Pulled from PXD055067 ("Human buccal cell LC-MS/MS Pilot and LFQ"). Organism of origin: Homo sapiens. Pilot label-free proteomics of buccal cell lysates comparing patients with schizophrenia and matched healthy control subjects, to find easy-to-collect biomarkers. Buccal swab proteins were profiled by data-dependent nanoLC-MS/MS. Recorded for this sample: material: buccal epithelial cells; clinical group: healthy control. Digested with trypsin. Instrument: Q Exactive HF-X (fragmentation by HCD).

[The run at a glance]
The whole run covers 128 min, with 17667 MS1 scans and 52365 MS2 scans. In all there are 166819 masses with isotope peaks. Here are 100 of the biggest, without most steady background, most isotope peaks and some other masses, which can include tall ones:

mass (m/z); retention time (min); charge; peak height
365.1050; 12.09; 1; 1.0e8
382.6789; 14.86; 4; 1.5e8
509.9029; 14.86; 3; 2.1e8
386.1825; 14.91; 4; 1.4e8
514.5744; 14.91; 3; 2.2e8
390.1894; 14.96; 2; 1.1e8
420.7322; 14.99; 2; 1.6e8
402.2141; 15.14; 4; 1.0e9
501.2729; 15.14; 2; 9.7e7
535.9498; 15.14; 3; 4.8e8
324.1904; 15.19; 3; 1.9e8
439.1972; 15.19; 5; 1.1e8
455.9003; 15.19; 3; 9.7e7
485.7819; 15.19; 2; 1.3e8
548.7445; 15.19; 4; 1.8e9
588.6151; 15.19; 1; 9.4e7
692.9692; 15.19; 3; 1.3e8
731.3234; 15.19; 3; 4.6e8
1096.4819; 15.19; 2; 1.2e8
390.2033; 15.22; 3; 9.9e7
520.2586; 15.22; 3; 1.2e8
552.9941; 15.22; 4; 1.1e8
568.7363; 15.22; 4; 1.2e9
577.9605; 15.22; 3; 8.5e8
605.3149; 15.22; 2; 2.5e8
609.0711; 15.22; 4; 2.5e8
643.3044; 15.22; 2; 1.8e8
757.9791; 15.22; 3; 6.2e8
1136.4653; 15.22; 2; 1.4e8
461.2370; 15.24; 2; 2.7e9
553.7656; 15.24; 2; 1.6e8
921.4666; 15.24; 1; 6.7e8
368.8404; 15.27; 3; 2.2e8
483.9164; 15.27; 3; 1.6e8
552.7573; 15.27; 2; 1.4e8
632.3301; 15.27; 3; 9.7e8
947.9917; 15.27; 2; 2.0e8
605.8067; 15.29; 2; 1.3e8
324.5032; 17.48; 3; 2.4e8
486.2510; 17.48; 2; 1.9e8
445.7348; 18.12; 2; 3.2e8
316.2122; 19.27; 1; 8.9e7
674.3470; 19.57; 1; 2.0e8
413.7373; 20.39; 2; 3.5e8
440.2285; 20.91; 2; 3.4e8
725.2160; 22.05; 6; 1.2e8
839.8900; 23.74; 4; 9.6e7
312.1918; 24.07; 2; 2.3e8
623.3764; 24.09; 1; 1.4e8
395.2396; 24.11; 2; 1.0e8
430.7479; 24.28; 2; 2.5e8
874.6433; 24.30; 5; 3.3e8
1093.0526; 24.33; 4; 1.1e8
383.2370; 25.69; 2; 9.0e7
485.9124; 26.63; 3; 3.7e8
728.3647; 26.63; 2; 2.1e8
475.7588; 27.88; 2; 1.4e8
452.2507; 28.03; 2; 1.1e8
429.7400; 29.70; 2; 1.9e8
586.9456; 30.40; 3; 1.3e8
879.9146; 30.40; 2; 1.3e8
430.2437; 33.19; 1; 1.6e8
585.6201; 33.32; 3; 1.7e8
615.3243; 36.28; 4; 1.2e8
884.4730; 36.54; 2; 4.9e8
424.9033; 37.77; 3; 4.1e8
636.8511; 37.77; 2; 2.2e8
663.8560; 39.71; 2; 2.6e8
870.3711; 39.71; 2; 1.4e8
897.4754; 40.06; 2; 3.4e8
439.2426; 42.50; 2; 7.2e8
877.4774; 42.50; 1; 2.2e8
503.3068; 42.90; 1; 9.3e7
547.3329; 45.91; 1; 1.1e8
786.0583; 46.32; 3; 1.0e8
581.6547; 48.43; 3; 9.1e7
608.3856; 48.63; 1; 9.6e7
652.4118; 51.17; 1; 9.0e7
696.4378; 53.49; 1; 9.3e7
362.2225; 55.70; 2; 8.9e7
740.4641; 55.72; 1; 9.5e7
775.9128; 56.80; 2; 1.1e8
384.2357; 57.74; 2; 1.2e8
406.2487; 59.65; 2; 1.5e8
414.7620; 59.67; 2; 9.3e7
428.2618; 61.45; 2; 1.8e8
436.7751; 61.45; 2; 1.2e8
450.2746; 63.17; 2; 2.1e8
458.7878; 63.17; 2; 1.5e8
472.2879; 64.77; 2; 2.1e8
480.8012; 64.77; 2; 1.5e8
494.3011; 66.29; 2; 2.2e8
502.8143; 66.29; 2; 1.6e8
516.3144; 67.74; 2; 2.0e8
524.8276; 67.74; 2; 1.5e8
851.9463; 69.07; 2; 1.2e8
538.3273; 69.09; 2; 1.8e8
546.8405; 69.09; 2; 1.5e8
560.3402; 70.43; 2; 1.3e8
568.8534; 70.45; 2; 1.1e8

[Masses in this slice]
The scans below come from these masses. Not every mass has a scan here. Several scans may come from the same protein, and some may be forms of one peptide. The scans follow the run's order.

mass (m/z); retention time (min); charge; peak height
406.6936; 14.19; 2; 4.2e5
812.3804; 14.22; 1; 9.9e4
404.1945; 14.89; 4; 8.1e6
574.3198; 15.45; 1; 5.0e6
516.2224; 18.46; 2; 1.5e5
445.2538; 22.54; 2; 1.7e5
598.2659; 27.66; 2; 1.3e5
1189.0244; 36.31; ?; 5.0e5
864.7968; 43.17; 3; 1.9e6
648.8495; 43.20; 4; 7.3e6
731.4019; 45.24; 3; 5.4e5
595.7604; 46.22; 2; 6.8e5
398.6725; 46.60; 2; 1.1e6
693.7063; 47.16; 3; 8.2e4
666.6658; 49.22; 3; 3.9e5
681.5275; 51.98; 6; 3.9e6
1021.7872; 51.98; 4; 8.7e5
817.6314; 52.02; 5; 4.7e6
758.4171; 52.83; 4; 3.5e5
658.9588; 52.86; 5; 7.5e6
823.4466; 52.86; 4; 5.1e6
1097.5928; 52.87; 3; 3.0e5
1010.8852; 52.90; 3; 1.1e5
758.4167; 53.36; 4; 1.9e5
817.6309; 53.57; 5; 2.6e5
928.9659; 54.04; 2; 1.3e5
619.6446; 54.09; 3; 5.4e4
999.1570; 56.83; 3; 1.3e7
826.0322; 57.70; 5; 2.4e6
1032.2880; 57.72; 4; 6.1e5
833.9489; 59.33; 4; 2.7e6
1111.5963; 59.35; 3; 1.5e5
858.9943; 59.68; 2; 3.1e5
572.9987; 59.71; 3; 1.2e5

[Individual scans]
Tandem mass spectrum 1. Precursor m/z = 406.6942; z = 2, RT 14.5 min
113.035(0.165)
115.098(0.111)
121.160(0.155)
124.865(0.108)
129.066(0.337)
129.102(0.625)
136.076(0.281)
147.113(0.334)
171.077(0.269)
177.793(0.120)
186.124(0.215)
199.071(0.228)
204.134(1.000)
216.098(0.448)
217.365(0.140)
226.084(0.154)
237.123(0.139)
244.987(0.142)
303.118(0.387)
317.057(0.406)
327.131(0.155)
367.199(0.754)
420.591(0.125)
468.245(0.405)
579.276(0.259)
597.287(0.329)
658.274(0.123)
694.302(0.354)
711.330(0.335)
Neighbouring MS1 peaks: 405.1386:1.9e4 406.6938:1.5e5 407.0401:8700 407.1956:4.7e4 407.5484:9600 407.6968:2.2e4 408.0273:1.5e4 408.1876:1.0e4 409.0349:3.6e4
Matches:
- TNETYGK [0.99]
From: Cystatin-A (CSTA, P01040)
Annotation: {"y1-H2O": 129.102, "immonium Y": 136.076, "y1": 147.113, "y2-H2O": 186.124, "b2-NH3": 199.071, "y2": 204.134, "b2": 216.098, "b3-H2O": 327.131, "y3": 367.199, "y4": 468.245, "y5-H2O": 579.276, "y5": 597.287, "y6-NH3": 694.302, "y6": 711.330}

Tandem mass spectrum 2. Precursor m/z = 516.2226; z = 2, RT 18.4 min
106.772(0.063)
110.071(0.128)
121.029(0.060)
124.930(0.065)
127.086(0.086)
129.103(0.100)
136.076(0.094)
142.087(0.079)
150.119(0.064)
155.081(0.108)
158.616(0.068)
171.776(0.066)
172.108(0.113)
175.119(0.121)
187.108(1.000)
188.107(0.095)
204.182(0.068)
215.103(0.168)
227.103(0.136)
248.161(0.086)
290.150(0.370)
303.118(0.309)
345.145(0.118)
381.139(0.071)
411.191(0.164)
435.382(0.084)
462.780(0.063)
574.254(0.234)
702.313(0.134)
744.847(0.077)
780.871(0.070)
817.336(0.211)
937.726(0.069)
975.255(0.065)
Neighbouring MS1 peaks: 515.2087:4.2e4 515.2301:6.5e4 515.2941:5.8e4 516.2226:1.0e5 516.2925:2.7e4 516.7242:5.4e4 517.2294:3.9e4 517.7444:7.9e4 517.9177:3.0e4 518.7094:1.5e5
Matches:
- DVDGAYM[+31.9898]TK [0.90]
From: Keratin, type II cytoskeletal 1 (KRT1, P04264) (or a close relative), a common contaminant
Annotation: {"y1-H2O": 129.103, "immonium Y": 136.076, "a2": 187.108, "b2": 215.103, "y2": 248.161, "y3": 411.191, "y4": 574.254, "y6": 702.313, "y7": 817.336}

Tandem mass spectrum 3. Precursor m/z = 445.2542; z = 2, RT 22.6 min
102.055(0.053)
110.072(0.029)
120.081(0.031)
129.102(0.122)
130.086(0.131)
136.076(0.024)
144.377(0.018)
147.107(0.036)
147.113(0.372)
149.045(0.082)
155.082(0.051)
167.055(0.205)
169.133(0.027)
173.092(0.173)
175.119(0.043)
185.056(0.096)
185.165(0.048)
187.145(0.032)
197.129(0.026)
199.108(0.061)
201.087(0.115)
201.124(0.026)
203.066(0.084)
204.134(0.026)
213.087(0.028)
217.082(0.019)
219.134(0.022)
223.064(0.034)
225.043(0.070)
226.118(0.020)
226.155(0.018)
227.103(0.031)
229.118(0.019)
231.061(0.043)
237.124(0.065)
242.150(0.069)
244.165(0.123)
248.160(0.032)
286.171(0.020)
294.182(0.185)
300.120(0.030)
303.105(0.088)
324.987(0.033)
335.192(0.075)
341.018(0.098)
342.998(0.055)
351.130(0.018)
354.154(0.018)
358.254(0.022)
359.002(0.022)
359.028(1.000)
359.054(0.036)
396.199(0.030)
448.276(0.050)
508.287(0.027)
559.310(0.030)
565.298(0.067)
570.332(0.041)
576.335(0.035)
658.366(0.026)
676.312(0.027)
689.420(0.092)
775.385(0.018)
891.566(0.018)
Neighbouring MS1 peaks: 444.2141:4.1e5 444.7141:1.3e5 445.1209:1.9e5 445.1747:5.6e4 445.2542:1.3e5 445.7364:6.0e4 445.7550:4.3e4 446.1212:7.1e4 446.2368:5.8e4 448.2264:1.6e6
Matches:
- AELQISTK [0.99]
From: Palmdelphin (PALMD, Q9NP74)
Annotation: {"immonium E": 102.055, "y1-H2O": 129.102, "y1-NH3": 130.086, "y1": 147.113, "a2": 173.092, "b2": 201.087, "y2": 248.160, "y3": 335.192, "y4": 448.276, "y5-NH3": 559.310, "y5": 576.335, "y6": 689.420}

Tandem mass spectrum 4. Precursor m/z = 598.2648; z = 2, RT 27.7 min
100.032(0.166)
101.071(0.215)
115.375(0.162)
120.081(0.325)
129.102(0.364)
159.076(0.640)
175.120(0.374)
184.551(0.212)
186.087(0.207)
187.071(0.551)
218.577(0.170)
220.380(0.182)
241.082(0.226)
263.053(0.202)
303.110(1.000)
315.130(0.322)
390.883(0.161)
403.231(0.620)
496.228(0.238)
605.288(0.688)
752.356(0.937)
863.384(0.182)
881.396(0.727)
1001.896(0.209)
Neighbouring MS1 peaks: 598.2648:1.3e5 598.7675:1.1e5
Matches:
- DAQEFSDVER [0.99]
From: Protein S100-A14 (S100A14, Q9HCY8)
Annotation: {"immonium Q": 101.071, "immonium F": 120.081, "a2": 159.076, "y1": 175.120, "b2": 187.071, "b3": 315.130, "y3": 403.231, "y8-H2O^2": 496.228, "y5": 605.288, "y6": 752.356, "y7-H2O": 863.384, "y7": 881.396}

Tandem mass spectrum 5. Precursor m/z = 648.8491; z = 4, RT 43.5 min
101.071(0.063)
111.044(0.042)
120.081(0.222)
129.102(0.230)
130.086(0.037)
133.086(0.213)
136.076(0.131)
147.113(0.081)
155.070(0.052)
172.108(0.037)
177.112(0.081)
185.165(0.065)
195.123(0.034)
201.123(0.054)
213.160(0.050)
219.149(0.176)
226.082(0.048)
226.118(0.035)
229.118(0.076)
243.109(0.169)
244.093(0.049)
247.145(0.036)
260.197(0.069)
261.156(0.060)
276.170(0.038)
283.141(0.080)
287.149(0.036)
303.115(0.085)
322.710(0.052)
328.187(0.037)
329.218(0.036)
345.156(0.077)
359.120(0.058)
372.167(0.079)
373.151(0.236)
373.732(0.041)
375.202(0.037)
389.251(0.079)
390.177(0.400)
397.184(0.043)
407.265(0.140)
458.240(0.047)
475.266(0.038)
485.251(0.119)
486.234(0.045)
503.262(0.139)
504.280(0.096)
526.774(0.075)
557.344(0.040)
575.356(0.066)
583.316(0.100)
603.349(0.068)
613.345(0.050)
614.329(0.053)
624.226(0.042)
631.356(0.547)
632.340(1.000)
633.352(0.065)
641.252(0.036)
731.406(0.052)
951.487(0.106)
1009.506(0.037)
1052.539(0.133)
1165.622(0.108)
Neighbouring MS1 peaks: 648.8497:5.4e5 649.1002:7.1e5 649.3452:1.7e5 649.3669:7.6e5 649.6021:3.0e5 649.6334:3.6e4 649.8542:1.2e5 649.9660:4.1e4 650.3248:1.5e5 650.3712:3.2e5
Matches:
- VFKSLPGQNEDLVLTGYQVDKNK [0.99]
From: Cystatin-A (CSTA, P01040)
Annotation: {"immonium Q": 101.071, "immonium F": 120.081, "y1-H2O": 129.102, "y1-NH3": 130.086, "immonium Y": 136.076, "y1": 147.113, "a2": 219.149, "b2": 247.145, "y2": 261.156, "internal PGQ": 283.141, "internal DLV": 328.187, "internal KSL": 329.218, "internal NED": 359.120, "y3": 389.251, "internal PGQN": 397.184, "y4": 504.280, "y9^2": 526.774, "b5-H2O": 557.344, "b5": 575.356, "y10^2": 583.316, "y5": 603.349, "internal PGQNED": 641.252, "y6": 731.406, "y8": 951.487, "y18^2": 1009.506, "y9": 1052.539, "y10": 1165.622}

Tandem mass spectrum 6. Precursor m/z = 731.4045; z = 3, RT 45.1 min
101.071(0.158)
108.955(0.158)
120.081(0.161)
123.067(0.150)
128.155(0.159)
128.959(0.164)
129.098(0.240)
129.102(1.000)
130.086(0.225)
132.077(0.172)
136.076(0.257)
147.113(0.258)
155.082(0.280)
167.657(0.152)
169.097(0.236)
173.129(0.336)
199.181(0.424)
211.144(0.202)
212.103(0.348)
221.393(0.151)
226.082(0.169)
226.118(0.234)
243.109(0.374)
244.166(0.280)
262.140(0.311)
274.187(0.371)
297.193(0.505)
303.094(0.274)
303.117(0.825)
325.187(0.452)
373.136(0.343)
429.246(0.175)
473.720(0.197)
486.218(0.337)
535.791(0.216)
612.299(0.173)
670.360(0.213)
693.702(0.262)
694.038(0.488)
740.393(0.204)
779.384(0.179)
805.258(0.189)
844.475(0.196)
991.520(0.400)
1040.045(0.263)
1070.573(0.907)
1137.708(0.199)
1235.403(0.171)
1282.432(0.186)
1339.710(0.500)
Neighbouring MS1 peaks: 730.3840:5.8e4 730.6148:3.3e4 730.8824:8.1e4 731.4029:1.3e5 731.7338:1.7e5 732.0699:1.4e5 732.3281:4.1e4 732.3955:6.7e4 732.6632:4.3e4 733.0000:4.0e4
Matches:
- IPGGLSEAKPATPEIQEIVDK [0.90]
From: Cystatin-A (CSTA, P01040)
Annotation: {"immonium Q": 101.071, "y1-H2O": 129.102, "y1-NH3": 130.086, "y1": 147.113, "b2": 211.144, "internal PGG": 212.103, "y2": 262.140, "a4": 297.193, "b4": 325.187, "y9^2": 535.791, "y12^2": 670.360, "y20^3": 693.702, "y20^3 13C": 694.038, "y7": 844.475, "y19^2": 991.520, "y20^2": 1040.045, "y9": 1070.573, "y12": 1339.710}

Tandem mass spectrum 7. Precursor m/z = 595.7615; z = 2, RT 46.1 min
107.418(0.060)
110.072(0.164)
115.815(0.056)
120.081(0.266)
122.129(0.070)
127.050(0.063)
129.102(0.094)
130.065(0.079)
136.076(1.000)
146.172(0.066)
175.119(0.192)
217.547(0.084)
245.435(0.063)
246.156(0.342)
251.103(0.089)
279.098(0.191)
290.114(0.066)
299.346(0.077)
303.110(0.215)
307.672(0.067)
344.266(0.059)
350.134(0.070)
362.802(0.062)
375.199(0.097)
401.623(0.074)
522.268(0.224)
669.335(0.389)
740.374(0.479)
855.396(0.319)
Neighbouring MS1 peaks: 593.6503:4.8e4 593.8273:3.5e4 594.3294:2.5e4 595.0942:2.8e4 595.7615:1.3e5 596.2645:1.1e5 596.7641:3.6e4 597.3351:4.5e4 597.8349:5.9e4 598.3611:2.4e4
Matches:
- GDYDAFFEAR [0.99]
From: Adapter SH3BGRL (SH3BGRL, O75368)
Annotation: {"immonium F": 120.081, "immonium Y": 136.076, "y1": 175.119, "y2": 246.156, "internal DY-CO": 251.103, "internal DY": 279.098, "internal YDA": 350.134, "y3": 375.199, "y4": 522.268, "y5": 669.335, "y6": 740.374, "y7": 855.396}

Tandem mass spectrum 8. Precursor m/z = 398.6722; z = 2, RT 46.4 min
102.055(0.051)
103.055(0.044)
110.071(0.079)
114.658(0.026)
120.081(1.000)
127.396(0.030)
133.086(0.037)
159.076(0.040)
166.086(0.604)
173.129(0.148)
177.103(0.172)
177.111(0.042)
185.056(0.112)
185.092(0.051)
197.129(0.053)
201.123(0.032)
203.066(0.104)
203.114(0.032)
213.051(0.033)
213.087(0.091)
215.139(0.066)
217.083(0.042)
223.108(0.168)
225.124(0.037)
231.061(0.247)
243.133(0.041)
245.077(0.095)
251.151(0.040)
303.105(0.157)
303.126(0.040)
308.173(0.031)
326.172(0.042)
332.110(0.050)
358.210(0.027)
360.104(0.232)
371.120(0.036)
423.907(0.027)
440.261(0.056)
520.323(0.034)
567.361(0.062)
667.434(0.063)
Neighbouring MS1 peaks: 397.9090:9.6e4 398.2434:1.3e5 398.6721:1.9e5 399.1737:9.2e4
Matches:
- DDELTGF [0.70]
- other [0.30]
From: Cystatin-A (CSTA, P01040), if the peptide is right
Annotation: {"immonium E": 102.055, "immonium F": 120.081, "internal TG": 159.076, "y1": 166.086, "internal LT-H2O": 197.129, "a2": 203.066, "b2-H2O": 213.051, "internal LT": 215.139, "internal DE-CO": 217.083, "y2": 223.108, "internal EL-H2O": 225.124, "b2": 231.061, "internal EL": 243.133, "internal DE": 245.077, "a3": 332.110, "b3": 360.104}

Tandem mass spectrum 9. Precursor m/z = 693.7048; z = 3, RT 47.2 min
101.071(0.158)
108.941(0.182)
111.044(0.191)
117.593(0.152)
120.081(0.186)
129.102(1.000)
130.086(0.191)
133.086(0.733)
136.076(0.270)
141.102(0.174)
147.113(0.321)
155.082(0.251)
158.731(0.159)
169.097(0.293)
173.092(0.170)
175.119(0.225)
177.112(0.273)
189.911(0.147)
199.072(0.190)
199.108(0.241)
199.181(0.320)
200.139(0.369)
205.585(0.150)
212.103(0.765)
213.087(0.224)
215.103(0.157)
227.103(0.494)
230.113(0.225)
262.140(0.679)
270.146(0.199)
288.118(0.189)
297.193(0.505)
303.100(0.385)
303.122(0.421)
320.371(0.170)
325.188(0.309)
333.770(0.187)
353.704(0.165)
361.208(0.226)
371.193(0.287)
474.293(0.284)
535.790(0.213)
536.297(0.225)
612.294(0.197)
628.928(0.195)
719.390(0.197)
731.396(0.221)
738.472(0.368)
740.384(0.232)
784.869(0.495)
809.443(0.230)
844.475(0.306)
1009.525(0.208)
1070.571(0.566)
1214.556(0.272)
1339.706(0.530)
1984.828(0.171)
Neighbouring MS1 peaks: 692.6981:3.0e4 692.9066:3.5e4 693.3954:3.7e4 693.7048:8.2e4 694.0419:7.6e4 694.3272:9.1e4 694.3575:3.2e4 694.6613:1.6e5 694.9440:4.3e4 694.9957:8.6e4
Against scan 6, the neutral mass is about 113.10 Da lighter. Shared peaks include scan 6's y1, y2, y7, y9, y9^2 and y12.
Matches:
- PGGLSEAKPATPEIQEIVDK [0.99]
From: Cystatin-A (CSTA, P01040)
Annotation: {"immonium Q": 101.071, "y1-H2O": 129.102, "y1-NH3": 130.086, "y1": 147.113, "b2": 155.082, "b3": 212.103, "y2": 262.140, "internal PAT": 270.146, "internal SEA": 288.118, "a4": 297.193, "b4": 325.188, "y3": 361.208, "internal EIQ": 371.193, "y4": 474.293, "y9^2": 535.790, "y9^2 13C": 536.297, "b7": 612.294, "y6": 731.396, "y7": 844.475, "b11": 1009.525, "y9": 1070.571, "y12": 1339.706}

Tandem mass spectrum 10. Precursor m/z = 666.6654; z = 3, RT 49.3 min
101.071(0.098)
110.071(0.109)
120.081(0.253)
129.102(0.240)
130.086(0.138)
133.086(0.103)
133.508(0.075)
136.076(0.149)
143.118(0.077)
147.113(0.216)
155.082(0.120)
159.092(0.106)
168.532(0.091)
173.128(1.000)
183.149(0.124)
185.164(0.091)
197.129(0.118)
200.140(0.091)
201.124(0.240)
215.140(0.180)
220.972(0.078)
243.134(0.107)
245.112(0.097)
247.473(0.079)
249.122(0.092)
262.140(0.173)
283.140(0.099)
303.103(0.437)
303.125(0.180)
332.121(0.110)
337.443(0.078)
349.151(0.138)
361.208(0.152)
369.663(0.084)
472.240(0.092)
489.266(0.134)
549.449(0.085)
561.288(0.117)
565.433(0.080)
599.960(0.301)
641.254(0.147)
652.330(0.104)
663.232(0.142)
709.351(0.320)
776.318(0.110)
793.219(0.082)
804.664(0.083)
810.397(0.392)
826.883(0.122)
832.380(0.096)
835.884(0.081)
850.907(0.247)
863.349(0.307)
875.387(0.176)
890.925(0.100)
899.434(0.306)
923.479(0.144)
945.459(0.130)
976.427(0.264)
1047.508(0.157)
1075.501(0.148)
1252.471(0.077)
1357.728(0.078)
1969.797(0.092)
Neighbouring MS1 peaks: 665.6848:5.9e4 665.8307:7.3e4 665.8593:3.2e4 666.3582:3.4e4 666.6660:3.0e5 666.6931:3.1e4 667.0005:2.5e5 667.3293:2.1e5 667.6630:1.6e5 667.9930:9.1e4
Matches:
- SLPGQNEDLVLTGYQVDK and a sodium ion in place of a proton (+21.982 Da), position not fixed by the fragments [0.90]
From: Cystatin-A (CSTA, P01040)
Annotation: {"immonium Q": 101.071, "y1-H2O": 129.102, "y1-NH3": 130.086, "immonium Y": 136.076, "y1": 147.113, "internal PG": 155.082, "a2": 173.128, "internal LT-H2O": 197.129, "b2": 201.124, "internal LT": 215.140, "y2-NH3": 245.112, "y2": 262.140, "internal PGQ": 283.140, "internal GYQ": 349.151, "y3": 361.208, "y4-NH3": 472.240, "y4": 489.266, "y16^3": 599.960, "y5": 652.330, "internal PGQNE[+21.9819]D": 663.232, "y6": 709.351, "y7": 810.397, "y15^2": 850.907, "b8": 863.349, "y16-NH3^2": 890.925, "y16^2": 899.434, "y8": 923.479, "b9": 976.427, "a10": 1047.508, "b10": 1075.501}

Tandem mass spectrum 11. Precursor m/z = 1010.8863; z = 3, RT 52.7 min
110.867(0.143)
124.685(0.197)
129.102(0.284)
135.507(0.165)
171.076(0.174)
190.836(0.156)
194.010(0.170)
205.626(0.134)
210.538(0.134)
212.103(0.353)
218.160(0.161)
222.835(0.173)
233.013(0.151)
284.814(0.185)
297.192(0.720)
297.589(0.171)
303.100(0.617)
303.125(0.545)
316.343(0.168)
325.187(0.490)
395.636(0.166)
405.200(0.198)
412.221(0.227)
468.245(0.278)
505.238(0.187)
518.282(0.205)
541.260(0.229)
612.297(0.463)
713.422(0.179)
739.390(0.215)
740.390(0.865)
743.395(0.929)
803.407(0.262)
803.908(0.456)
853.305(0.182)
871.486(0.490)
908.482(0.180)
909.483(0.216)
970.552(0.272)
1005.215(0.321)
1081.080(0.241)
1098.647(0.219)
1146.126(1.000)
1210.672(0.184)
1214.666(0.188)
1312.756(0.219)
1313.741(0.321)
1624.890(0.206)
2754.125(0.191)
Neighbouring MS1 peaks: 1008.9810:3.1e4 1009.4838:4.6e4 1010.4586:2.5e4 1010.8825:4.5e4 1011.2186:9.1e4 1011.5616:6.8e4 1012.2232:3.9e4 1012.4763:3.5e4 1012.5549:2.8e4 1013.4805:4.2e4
Compared with scan 9, the neutral mass is about 951.54 Da heavier. Shared peaks include scan 9's b3, b4 and b7. Shifted by that mass: scan 9's y1 to 1098.647 (y9 here), y3 to 1312.756 (y11 here).
Matches:
- PGGLSEAKPATPEIQEIVDKVKPQLEEK [0.99]
From: Cystatin-A (CSTA, P01040)
Annotation: {"y1-H2O": 129.102, "b3": 212.103, "a4": 297.192, "b4": 325.187, "y3": 405.200, "b5": 412.221, "internal PEIQ": 468.245, "y4": 518.282, "b6": 541.260, "b7": 612.297, "y12^2": 713.422, "b8": 740.390, "y6": 743.395, "b16^2": 803.407, "b16^2 13C": 803.908, "y7": 871.486, "b10": 908.482, "b18^2": 909.483, "y8": 970.552, "precursor-NH3^3": 1005.215, "y9": 1098.647, "y20^2": 1146.126, "y11": 1312.756, "b25^2": 1313.741}

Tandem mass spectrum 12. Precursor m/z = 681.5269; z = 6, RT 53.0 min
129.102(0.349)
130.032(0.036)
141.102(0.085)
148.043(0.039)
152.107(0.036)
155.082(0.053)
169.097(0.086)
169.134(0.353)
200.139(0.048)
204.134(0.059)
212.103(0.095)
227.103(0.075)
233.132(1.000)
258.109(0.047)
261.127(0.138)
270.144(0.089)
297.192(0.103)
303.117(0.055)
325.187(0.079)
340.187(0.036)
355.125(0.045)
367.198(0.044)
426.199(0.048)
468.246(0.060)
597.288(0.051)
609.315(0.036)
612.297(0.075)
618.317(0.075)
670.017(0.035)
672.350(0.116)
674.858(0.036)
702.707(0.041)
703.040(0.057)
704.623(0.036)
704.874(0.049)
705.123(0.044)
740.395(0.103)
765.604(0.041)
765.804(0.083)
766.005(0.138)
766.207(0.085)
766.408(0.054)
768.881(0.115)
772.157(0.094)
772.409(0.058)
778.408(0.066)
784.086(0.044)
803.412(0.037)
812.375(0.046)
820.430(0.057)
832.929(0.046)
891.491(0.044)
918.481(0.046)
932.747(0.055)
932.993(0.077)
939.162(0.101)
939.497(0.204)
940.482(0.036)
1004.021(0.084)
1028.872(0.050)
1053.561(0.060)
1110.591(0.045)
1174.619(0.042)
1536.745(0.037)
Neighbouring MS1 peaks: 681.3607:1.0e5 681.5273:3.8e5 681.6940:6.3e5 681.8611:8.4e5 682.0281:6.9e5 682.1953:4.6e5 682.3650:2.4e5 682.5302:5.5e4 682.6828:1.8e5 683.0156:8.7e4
Relative to scan 1, the neutral mass is about 3271.74 Da heavier. The peaks in common include that scan's y2, y3, y4 and y5.
Matches:
- M[+15.9949]IPGGLSEAKPATPEIQEIVDKVKPQLEEKTNETYGK [0.90]
From: Cystatin-A (CSTA, P01040)
Annotation: {"y1-H2O": 129.102, "internal PA-CO": 141.102, "internal PG": 155.082, "internal PA": 169.097, "internal AK": 200.139, "y2": 204.134, "internal PGG": 212.103, "internal PE": 227.103, "a2": 233.132, "internal QE": 258.109, "b2": 261.127, "internal PAT": 270.144, "internal AKP": 297.192, "internal IPGG": 325.187, "internal PEI": 340.187, "y3": 367.198, "y4": 468.246, "y5": 597.288, "b14-H2O^2": 674.858, "y18^3": 702.707, "y18^3 13C": 703.040, "y19^3": 740.395, "y13^2": 768.881, "y7": 812.375, "y14^2": 832.929, "y24^3": 939.162, "y24^3 13C": 939.497, "y8": 940.482, "y17^2": 1004.021, "y27^3": 1028.872, "y18^2": 1053.561, "y20^2": 1174.619, "y13": 1536.745}

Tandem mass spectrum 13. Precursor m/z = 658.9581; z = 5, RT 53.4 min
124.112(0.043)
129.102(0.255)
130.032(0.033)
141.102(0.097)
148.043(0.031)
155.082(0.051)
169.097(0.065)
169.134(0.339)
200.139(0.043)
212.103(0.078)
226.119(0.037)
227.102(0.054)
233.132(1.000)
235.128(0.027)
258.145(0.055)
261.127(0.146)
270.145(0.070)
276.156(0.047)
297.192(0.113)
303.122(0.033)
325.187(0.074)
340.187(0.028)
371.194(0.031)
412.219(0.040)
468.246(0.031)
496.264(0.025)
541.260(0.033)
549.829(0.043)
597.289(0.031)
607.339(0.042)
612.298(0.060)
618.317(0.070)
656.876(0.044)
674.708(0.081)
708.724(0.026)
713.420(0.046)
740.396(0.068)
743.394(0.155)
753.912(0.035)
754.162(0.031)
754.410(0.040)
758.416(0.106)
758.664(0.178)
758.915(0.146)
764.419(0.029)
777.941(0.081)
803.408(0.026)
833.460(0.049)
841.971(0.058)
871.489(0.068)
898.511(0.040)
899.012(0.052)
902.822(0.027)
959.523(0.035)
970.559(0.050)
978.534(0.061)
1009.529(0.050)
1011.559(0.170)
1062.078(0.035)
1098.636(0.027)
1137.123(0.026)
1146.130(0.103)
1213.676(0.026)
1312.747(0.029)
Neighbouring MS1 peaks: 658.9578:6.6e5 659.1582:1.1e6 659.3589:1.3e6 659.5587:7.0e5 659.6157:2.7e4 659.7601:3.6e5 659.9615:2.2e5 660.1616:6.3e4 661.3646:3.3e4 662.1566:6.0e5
Against scan 12, this peptide measures about 793.36 Da lighter. Shared peaks include that scan's b2. Moved by the same mass, divided by the ion's charge: that scan's y13 to 743.394 (y6 here), y17^2 to 607.339 (y10^2 here), y18^2 to 656.876 (y11^2 here), y20^2 to 777.941 (y13^2 here), y24^3 to 674.708 (y17^3 here).
Matches:
- M[+15.9949]IPGGLSEAKPATPEIQEIVDKVKPQLEEK [0.99]
From: Cystatin-A (CSTA, P01040)
Annotation: {"y1-H2O": 129.102, "internal PA-CO": 141.102, "internal PG": 155.082, "internal PA": 169.097, "internal AK": 200.139, "internal PGG": 212.103, "internal PQ": 226.119, "internal PE": 227.102, "a2": 233.132, "y2-H2O": 258.145, "b2": 261.127, "internal PAT": 270.145, "y2": 276.156, "internal AKP": 297.192, "internal IPGG": 325.187, "internal PEI": 340.187, "internal EIQ": 371.194, "internal PGGLS": 412.219, "internal PEIQ": 468.246, "internal PGGLSE": 541.260, "y9^2": 549.829, "internal PEIQE": 597.289, "y10^2": 607.339, "y11^2": 656.876, "y17^3": 674.708, "y12^2": 713.420, "y6": 743.394, "y20^3": 764.419, "y13^2": 777.941, "y14-NH3^2": 833.460, "y14^2": 841.971, "y7": 871.489, "y15^2": 898.511, "y15^2 13C": 899.012, "y24^3": 902.822, "y26^3": 959.523, "y8": 970.559, "y27^3": 978.534, "y17^2": 1011.559, "y18^2": 1062.078, "y20-H2O^2": 1137.123, "y20^2": 1146.130, "y10": 1213.676, "y11": 1312.747}

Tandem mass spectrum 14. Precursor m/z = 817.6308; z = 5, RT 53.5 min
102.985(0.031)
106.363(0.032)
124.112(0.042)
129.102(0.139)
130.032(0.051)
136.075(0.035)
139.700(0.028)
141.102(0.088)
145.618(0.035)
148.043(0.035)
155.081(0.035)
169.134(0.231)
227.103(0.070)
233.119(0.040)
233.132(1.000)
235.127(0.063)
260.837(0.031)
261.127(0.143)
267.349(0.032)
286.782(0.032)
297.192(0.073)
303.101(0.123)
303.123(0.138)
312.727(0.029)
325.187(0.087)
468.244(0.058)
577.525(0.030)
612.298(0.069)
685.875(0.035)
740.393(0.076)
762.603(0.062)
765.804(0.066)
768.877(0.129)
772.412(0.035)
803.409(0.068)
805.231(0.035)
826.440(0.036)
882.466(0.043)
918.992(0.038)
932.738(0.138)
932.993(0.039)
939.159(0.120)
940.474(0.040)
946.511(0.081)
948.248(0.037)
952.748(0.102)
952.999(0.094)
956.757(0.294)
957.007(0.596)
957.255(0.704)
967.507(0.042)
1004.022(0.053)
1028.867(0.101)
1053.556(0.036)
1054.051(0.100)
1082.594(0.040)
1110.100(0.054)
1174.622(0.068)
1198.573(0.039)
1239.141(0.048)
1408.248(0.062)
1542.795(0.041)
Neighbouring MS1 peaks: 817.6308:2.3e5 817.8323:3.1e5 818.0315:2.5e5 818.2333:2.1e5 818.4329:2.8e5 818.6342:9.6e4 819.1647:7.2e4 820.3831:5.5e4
The same neutral mass as scan 12, in a different charge state. Recurring here: that scan's y8, y13^2, y17^2, y18^2, y19^3, y20^2, y24^3 and y27^3.
Matches:
- M[+15.9949]IPGGLSEAKPATPEIQEIVDKVKPQLEEKTNETYGK [0.90]
From: Cystatin-A (CSTA, P01040)
Annotation: {"y1-H2O": 129.102, "immonium Y": 136.075, "a2": 233.132, "b2": 261.127, "internal AKP": 297.192, "internal IPGG": 325.187, "y4": 468.244, "y19^3": 740.393, "y13^2": 768.877, "y15^2": 882.466, "y24^3": 939.159, "y8": 940.474, "y16^2": 946.511, "y17^2": 1004.022, "y27^3": 1028.867, "y18^2": 1053.556, "y19^2": 1110.100, "y20^2": 1174.622, "y10": 1198.573, "y24^2": 1408.248, "y27^2": 1542.795}

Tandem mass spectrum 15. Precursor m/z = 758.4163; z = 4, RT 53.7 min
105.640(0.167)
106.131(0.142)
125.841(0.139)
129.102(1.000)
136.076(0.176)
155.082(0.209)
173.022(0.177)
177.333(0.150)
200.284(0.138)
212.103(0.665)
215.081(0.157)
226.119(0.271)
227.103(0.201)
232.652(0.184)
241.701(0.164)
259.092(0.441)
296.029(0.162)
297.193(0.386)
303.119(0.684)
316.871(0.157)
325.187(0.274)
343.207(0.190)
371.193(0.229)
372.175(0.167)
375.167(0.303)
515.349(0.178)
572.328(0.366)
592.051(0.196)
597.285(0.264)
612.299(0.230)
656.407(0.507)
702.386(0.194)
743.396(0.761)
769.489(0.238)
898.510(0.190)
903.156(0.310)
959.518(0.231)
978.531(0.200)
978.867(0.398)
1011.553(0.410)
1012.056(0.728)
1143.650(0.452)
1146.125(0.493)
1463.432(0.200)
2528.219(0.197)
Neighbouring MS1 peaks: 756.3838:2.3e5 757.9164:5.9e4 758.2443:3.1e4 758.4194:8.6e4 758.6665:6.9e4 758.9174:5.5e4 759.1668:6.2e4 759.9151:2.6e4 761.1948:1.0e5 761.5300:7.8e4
The same neutral mass as scan 11, at another charge. Shared peaks include that scan's b3, b4, b7, y6 and y20^2.
Matches:
- PGGLSEAKPATPEIQEIVDKVKPQLEEK [0.90]
From: Cystatin-A (CSTA, P01040)
Annotation: {"y1-H2O": 129.102, "b2": 155.082, "b3": 212.103, "a4": 297.193, "b4": 325.187, "internal EIQ": 371.193, "internal LEE": 372.175, "internal PEIQE": 597.285, "b7": 612.299, "y6": 743.396, "y15^2": 898.510, "y26^3": 959.518, "y27^3": 978.531, "y27^3 13C": 978.867, "y17^2": 1011.553, "y17^2 13C": 1012.056, "y20^2": 1146.125}

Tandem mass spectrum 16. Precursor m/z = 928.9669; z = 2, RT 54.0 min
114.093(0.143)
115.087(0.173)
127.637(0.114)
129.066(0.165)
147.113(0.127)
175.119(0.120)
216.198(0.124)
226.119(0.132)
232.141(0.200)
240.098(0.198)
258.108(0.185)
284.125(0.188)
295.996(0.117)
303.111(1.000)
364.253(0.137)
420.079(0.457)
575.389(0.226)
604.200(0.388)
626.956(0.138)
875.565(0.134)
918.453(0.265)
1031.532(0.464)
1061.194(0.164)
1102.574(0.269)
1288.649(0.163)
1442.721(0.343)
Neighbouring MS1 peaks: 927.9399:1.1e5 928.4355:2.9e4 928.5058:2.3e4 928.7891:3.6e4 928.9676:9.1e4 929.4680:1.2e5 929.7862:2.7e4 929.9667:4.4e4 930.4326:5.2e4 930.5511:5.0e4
Matches:
- EQRGPWALEEESLVGR picked at isotope +1 [0.98]
From: Ladinin-1 (LAD1, O00515)
Annotation: {"y1": 175.119, "y2": 232.141, "b2-H2O": 240.098, "b2": 258.108, "y8": 918.453, "y9": 1031.532, "y10": 1102.574, "y11": 1288.649, "y13": 1442.721}

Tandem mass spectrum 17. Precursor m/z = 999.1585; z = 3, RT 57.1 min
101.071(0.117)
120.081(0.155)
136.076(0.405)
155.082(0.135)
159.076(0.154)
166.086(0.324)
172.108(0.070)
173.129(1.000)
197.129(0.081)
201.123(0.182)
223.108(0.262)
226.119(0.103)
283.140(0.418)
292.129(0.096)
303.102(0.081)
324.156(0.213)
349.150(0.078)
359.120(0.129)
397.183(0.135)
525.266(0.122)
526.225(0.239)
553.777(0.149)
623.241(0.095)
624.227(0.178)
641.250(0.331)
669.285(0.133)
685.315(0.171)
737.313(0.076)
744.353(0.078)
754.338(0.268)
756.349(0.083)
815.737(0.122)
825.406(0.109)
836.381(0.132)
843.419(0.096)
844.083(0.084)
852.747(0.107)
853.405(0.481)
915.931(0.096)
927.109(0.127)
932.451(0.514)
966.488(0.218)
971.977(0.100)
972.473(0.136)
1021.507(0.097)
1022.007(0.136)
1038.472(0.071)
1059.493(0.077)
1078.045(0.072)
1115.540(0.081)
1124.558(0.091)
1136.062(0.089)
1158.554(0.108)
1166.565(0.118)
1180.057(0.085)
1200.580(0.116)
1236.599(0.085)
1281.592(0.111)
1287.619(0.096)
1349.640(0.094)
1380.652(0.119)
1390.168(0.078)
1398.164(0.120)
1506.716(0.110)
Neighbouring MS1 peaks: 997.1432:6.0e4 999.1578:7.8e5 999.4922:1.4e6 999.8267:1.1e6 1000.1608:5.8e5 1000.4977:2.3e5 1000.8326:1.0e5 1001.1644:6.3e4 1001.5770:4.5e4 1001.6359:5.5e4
Against scan 10, this peptide measures about 997.48 Da heavier. Shared peaks include scan 10's b2. Shifted by that mass, divided by the ion's charge: scan 10's y15^2 to 1349.640 (y24^2 here), y16^2 to 1398.164 (y25^2 here), y16^3 to 932.451 (y25^3 here).
Matches:
- SLPGQNEDLVLTGYQVDKNKDDELTGF [0.99]
From: Cystatin-A (CSTA, P01040)
Annotation: {"immonium Q": 101.071, "immonium F": 120.081, "immonium Y": 136.076, "y1": 166.086, "a2": 173.129, "b2": 201.123, "y2": 223.108, "internal PGQ": 283.140, "y3": 324.156, "internal GYQ": 349.150, "internal NED": 359.120, "internal PGQN": 397.183, "internal PGQNE": 526.225, "internal PGQNED": 641.250, "y14^2": 836.381, "y25^3": 932.451, "y17^2": 971.977, "y17^2 13C": 972.473, "y18^2": 1021.507, "y18^2 13C": 1022.007, "y9": 1038.472, "y19^2": 1078.045, "y10": 1166.565, "y11": 1281.592, "y24^2": 1349.640, "y12": 1380.652, "y25^2": 1398.164}

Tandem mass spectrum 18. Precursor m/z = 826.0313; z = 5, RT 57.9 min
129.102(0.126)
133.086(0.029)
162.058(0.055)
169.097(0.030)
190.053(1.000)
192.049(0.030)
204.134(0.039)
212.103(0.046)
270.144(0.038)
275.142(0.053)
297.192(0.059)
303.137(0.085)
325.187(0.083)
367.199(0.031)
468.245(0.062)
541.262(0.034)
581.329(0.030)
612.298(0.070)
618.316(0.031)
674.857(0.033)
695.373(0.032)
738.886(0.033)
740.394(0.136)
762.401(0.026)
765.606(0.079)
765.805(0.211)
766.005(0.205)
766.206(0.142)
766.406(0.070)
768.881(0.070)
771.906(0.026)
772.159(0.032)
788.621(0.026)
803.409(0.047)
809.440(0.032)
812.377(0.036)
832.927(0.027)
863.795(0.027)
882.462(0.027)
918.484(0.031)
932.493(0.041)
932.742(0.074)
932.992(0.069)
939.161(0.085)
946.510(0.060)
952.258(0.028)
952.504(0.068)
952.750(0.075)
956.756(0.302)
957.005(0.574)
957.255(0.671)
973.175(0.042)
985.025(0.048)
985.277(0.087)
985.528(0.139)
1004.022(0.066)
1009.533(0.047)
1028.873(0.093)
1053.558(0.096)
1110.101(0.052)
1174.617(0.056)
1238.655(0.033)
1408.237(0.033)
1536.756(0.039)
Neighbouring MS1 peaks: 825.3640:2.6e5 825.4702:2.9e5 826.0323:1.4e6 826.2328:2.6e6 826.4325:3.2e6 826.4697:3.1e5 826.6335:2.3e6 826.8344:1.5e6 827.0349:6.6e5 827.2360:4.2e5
Relative to scan 12, the neutral mass is about 42.00 Da heavier. Shared peaks include scan 12's y7, y13, y13^2, y14^2, y17^2, y18^2, y20^2 and y27^3. Shifted by that mass: that scan's b2 to 303.137.
Matches:
- [+42.0106]-M[+15.9949]IPGGLSEAKPATPEIQEIVDKVKPQLEEKTNETYGK [0.99]
From: Cystatin-A (CSTA, P01040)
Annotation: {"y1-H2O": 129.102, "a1": 162.058, "b1": 190.053, "y2": 204.134, "internal PGG": 212.103, "internal PAT": 270.144, "a2": 275.142, "internal AKP": 297.192, "b2": 303.137, "internal IPGG": 325.187, "y3": 367.199, "y4": 468.245, "internal PGGLSE": 541.262, "y35^5": 765.606, "y35^5 13C": 765.805, "y35^5 13C2": 766.005, "y35^5 13C3": 766.206, "y13^2": 768.881, "y7": 812.377, "y14^2": 832.927, "y22^3": 863.795, "y15^2": 882.462, "b26^3": 939.161, "y16^2": 946.510, "y17^2": 1004.022, "y27^3": 1028.873, "y18^2": 1053.558, "y19^2": 1110.101, "y20^2": 1174.617, "y21^2": 1238.655, "b26^2": 1408.237, "y13": 1536.756}

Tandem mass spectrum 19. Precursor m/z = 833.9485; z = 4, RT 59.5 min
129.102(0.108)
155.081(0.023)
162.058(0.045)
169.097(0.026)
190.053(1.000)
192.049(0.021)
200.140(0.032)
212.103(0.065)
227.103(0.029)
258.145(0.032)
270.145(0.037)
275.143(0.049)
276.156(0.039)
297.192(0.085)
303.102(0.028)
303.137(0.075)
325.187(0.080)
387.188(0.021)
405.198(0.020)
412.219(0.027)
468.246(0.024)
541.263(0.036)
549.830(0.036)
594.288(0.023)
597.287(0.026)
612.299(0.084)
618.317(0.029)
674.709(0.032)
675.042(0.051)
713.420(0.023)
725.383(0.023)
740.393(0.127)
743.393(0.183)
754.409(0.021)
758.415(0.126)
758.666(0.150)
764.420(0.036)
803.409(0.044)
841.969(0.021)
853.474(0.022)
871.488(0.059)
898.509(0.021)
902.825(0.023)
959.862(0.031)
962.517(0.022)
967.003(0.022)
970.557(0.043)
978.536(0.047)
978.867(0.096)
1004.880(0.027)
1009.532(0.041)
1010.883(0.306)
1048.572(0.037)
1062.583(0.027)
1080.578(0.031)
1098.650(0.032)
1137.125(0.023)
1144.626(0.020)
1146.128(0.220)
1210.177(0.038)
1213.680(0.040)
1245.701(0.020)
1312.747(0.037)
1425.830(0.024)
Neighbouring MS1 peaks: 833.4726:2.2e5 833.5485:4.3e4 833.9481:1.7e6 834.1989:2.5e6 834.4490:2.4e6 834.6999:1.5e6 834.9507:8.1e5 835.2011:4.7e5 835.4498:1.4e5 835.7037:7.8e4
Against scan 13, the neutral mass is about 42.01 Da heavier. Recurring here: scan 13's y12^2, y14^2, y15^2, y17^3, y20^2, y20^3, y24^3 and y27^3. Moved by the same mass: that scan's b2 to 303.137.
Matches:
- [+42.0106]-M[+15.9949]IPGGLSEAKPATPEIQEIVDKVKPQLEEK [0.99]
From: Cystatin-A (CSTA, P01040)
Annotation: {"y1-H2O": 129.102, "internal PG": 155.081, "a1": 162.058, "internal PA": 169.097, "b1": 190.053, "internal AK": 200.140, "internal PGG": 212.103, "internal PE": 227.103, "y2-H2O": 258.145, "internal PAT": 270.145, "a2": 275.143, "y2": 276.156, "internal AKP": 297.192, "b2": 303.137, "internal IPGG": 325.187, "y3-H2O": 387.188, "y3": 405.198, "internal PGGLS": 412.219, "internal PEIQ": 468.246, "internal PGGLSE": 541.263, "y9^2": 549.830, "internal PEIQE": 597.287, "y17^3": 674.709, "y17^3 13C": 675.042, "y12^2": 713.420, "y6-H2O": 725.383, "y6": 743.393, "y28^4": 758.415, "y28^4 13C": 758.666, "y20^3": 764.420, "y14^2": 841.969, "y7-H2O": 853.474, "y7": 871.488, "y15^2": 898.509, "y24^3": 902.825, "y8": 970.557, "y27^3": 978.536, "y27^3 13C": 978.867, "y28^3": 1010.883, "y29^3": 1048.572, "y9": 1098.650, "y20-H2O^2": 1137.125, "y20^2": 1146.128, "y21^2": 1210.177, "y10": 1213.680, "y22^2": 1245.701, "y11": 1312.747, "y12": 1425.830}

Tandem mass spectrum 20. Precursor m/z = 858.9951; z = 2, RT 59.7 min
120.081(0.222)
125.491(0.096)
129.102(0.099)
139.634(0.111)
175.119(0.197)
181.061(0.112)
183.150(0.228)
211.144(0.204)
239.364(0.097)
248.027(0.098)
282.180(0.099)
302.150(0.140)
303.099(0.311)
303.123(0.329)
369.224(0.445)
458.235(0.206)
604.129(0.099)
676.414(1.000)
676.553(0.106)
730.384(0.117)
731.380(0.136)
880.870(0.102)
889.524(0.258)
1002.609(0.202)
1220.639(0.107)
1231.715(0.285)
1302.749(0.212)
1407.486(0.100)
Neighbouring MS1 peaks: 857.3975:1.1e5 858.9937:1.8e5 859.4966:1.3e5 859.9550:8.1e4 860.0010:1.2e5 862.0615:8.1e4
Matches:
- GFPLATQLNVPPLPPR [0.99]
From: Proline-rich protein 27 (PRR27, Q6MZM9)
Annotation: {"immonium F": 120.081, "y1": 175.119, "internal PL-CO": 183.150, "internal PL": 211.144, "internal PLA": 282.180, "b3": 302.150, "y3": 369.224, "y6": 676.414, "y8": 889.524, "y9": 1002.609, "y11": 1231.715, "y12": 1302.749}

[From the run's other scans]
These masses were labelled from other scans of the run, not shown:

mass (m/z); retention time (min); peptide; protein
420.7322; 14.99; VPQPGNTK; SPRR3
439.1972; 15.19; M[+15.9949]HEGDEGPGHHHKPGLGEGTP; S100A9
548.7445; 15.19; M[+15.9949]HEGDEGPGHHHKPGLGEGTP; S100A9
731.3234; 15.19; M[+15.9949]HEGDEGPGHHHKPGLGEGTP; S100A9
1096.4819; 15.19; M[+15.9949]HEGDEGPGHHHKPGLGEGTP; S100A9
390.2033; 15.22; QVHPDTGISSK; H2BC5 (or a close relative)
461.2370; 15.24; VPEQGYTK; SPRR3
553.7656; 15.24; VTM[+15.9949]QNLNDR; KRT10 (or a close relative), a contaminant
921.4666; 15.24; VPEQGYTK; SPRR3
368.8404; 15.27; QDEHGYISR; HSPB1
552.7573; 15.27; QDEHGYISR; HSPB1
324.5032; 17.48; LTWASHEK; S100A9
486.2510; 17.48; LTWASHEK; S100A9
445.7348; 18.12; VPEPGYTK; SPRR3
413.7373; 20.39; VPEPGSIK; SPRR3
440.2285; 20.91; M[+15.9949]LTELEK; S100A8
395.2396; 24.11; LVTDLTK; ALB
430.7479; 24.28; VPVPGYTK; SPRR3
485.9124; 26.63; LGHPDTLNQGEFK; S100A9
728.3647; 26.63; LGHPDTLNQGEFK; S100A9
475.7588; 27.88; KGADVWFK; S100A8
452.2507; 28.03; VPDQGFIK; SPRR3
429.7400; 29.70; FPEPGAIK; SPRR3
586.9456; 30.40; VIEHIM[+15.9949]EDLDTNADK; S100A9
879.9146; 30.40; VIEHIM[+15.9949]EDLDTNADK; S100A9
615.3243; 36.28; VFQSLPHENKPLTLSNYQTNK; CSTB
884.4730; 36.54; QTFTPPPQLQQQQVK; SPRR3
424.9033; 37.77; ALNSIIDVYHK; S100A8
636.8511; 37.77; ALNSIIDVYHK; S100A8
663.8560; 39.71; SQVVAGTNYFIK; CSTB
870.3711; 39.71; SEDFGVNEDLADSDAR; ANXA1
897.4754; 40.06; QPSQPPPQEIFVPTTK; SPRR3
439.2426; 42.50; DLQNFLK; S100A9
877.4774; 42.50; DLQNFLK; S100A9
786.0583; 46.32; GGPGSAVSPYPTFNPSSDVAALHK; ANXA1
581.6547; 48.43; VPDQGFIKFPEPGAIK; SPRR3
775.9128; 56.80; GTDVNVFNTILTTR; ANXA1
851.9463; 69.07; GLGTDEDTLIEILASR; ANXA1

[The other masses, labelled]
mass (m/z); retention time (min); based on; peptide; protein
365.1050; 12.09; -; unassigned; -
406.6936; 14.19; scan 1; TNETYGK; CSTA
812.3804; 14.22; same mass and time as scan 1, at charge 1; TNETYGK; CSTA
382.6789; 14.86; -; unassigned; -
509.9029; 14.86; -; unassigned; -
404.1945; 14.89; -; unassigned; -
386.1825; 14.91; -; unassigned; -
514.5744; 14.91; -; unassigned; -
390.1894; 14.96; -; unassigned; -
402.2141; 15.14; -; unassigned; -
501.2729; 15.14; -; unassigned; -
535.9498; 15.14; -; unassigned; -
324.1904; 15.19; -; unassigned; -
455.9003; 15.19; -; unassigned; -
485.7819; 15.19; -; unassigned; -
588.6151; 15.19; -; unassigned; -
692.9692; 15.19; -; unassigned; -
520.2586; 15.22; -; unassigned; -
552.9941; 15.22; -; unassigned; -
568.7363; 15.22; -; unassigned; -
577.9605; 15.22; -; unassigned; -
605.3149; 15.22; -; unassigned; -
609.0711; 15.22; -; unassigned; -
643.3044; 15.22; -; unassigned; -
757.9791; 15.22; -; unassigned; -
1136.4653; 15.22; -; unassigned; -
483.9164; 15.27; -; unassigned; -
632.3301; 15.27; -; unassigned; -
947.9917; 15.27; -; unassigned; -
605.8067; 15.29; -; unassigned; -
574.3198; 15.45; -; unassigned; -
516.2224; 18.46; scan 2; DVDGAYM[+31.9898]TK; KRT1 (or a close relative), a contaminant
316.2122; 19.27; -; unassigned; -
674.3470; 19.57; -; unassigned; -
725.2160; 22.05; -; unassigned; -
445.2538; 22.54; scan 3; AELQISTK; PALMD
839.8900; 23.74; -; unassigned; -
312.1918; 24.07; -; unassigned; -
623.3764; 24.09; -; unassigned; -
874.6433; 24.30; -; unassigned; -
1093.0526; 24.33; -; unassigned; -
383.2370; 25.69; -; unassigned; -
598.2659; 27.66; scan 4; DAQEFSDVER; S100A14
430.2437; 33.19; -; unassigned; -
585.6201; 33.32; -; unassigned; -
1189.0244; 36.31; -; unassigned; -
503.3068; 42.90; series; probably a PEG-type polymer or detergent, one of a series 44.026 Da apart in neutral mass; -
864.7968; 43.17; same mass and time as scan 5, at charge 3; VFKSLPGQNEDLVLTGYQVDKNK; CSTA
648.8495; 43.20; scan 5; VFKSLPGQNEDLVLTGYQVDKNK; CSTA
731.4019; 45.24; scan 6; IPGGLSEAKPATPEIQEIVDK; CSTA
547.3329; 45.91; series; probably a PEG-type polymer or detergent, one of a series 44.026 Da apart in neutral mass; -
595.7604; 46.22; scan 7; GDYDAFFEAR; SH3BGRL
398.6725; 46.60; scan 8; DDELTGF (uncertain); CSTA, if the peptide is right
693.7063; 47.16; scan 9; PGGLSEAKPATPEIQEIVDK; CSTA
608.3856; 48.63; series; probably a PEG-type polymer or detergent, one of a series 44.026 Da apart in neutral mass; -
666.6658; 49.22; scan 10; SLPGQNEDLVLTGYQVDK + a sodium ion in place of a proton (+21.982 Da) (site open); CSTA
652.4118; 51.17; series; probably a PEG-type polymer or detergent, one of a series 44.026 Da apart in neutral mass; -
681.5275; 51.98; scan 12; M[+15.9949]IPGGLSEAKPATPEIQEIVDKVKPQLEEKTNETYGK; CSTA
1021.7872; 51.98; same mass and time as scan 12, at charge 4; M[+15.9949]IPGGLSEAKPATPEIQEIVDKVKPQLEEKTNETYGK; CSTA
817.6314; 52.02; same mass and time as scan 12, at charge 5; M[+15.9949]IPGGLSEAKPATPEIQEIVDKVKPQLEEKTNETYGK; CSTA
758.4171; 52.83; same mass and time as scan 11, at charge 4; PGGLSEAKPATPEIQEIVDKVKPQLEEK; CSTA
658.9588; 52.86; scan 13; M[+15.9949]IPGGLSEAKPATPEIQEIVDKVKPQLEEK; CSTA
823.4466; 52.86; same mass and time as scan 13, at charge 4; M[+15.9949]IPGGLSEAKPATPEIQEIVDKVKPQLEEK; CSTA
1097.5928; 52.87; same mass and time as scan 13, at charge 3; M[+15.9949]IPGGLSEAKPATPEIQEIVDKVKPQLEEK; CSTA
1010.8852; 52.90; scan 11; PGGLSEAKPATPEIQEIVDKVKPQLEEK; CSTA
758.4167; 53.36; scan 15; PGGLSEAKPATPEIQEIVDKVKPQLEEK; CSTA
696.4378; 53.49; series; probably a PEG-type polymer or detergent, one of a series 44.026 Da apart in neutral mass; -
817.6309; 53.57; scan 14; M[+15.9949]IPGGLSEAKPATPEIQEIVDKVKPQLEEKTNETYGK; CSTA
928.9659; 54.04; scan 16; EQRGPWALEEESLVGR picked at isotope +1; LAD1
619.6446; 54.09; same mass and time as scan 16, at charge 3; EQRGPWALEEESLVGR picked at isotope +1; LAD1
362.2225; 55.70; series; probably a PEG-type polymer or detergent, one of a series 44.026 Da apart in neutral mass; -
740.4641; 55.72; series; probably a PEG-type polymer or detergent, one of a series 44.026 Da apart in neutral mass; -
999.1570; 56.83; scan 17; SLPGQNEDLVLTGYQVDKNKDDELTGF; CSTA
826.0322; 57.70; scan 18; [+42.0106]-M[+15.9949]IPGGLSEAKPATPEIQEIVDKVKPQLEEKTNETYGK; CSTA
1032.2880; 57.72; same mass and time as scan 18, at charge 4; [+42.0106]-M[+15.9949]IPGGLSEAKPATPEIQEIVDKVKPQLEEKTNETYGK; CSTA
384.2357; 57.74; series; probably a PEG-type polymer or detergent, one of a series 44.026 Da apart in neutral mass; -
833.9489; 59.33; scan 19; [+42.0106]-M[+15.9949]IPGGLSEAKPATPEIQEIVDKVKPQLEEK; CSTA
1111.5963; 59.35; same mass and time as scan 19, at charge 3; [+42.0106]-M[+15.9949]IPGGLSEAKPATPEIQEIVDKVKPQLEEK; CSTA
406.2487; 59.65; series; probably a PEG-type polymer or detergent, one of a series 44.026 Da apart in neutral mass; -
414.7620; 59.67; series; probably a PEG-type polymer or detergent, one of a series 44.026 Da apart in neutral mass; -
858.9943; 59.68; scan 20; GFPLATQLNVPPLPPR; PRR27
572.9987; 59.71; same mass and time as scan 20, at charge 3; GFPLATQLNVPPLPPR; PRR27
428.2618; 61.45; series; probably a PEG-type polymer or detergent, one of a series 44.026 Da apart in neutral mass; -
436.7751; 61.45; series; probably a PEG-type polymer or detergent, one of a series 44.026 Da apart in neutral mass; -
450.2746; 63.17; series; probably a PEG-type polymer or detergent, one of a series 44.026 Da apart in neutral mass; -
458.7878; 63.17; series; probably a PEG-type polymer or detergent, one of a series 44.026 Da apart in neutral mass; -
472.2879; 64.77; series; probably a PEG-type polymer or detergent, one of a series 44.026 Da apart in neutral mass; -
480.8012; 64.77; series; probably a PEG-type polymer or detergent, one of a series 44.026 Da apart in neutral mass; -
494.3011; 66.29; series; probably a PEG-type polymer or detergent, one of a series 44.026 Da apart in neutral mass; -
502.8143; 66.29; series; probably a PEG-type polymer or detergent, one of a series 44.026 Da apart in neutral mass; -
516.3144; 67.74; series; probably a PEG-type polymer or detergent, one of a series 44.026 Da apart in neutral mass; -
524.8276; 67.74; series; probably a PEG-type polymer or detergent, one of a series 44.026 Da apart in neutral mass; -
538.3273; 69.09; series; probably a PEG-type polymer or detergent, one of a series 44.026 Da apart in neutral mass; -
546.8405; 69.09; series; probably a PEG-type polymer or detergent, one of a series 44.026 Da apart in neutral mass; -
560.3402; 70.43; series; probably a PEG-type polymer or detergent, one of a series 44.026 Da apart in neutral mass; -
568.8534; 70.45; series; probably a PEG-type polymer or detergent, one of a series 44.026 Da apart in neutral mass; -

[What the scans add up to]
- Scans 1, 5, 6, 9, 10, 11, 12, 13, 14, 15, 17, 18 and 19: 9 peptides of Cystatin-A (CSTA, P01040). These scans cover residues 1-37 and 69-98 of its 98 residues. Scan 8 may belong here too.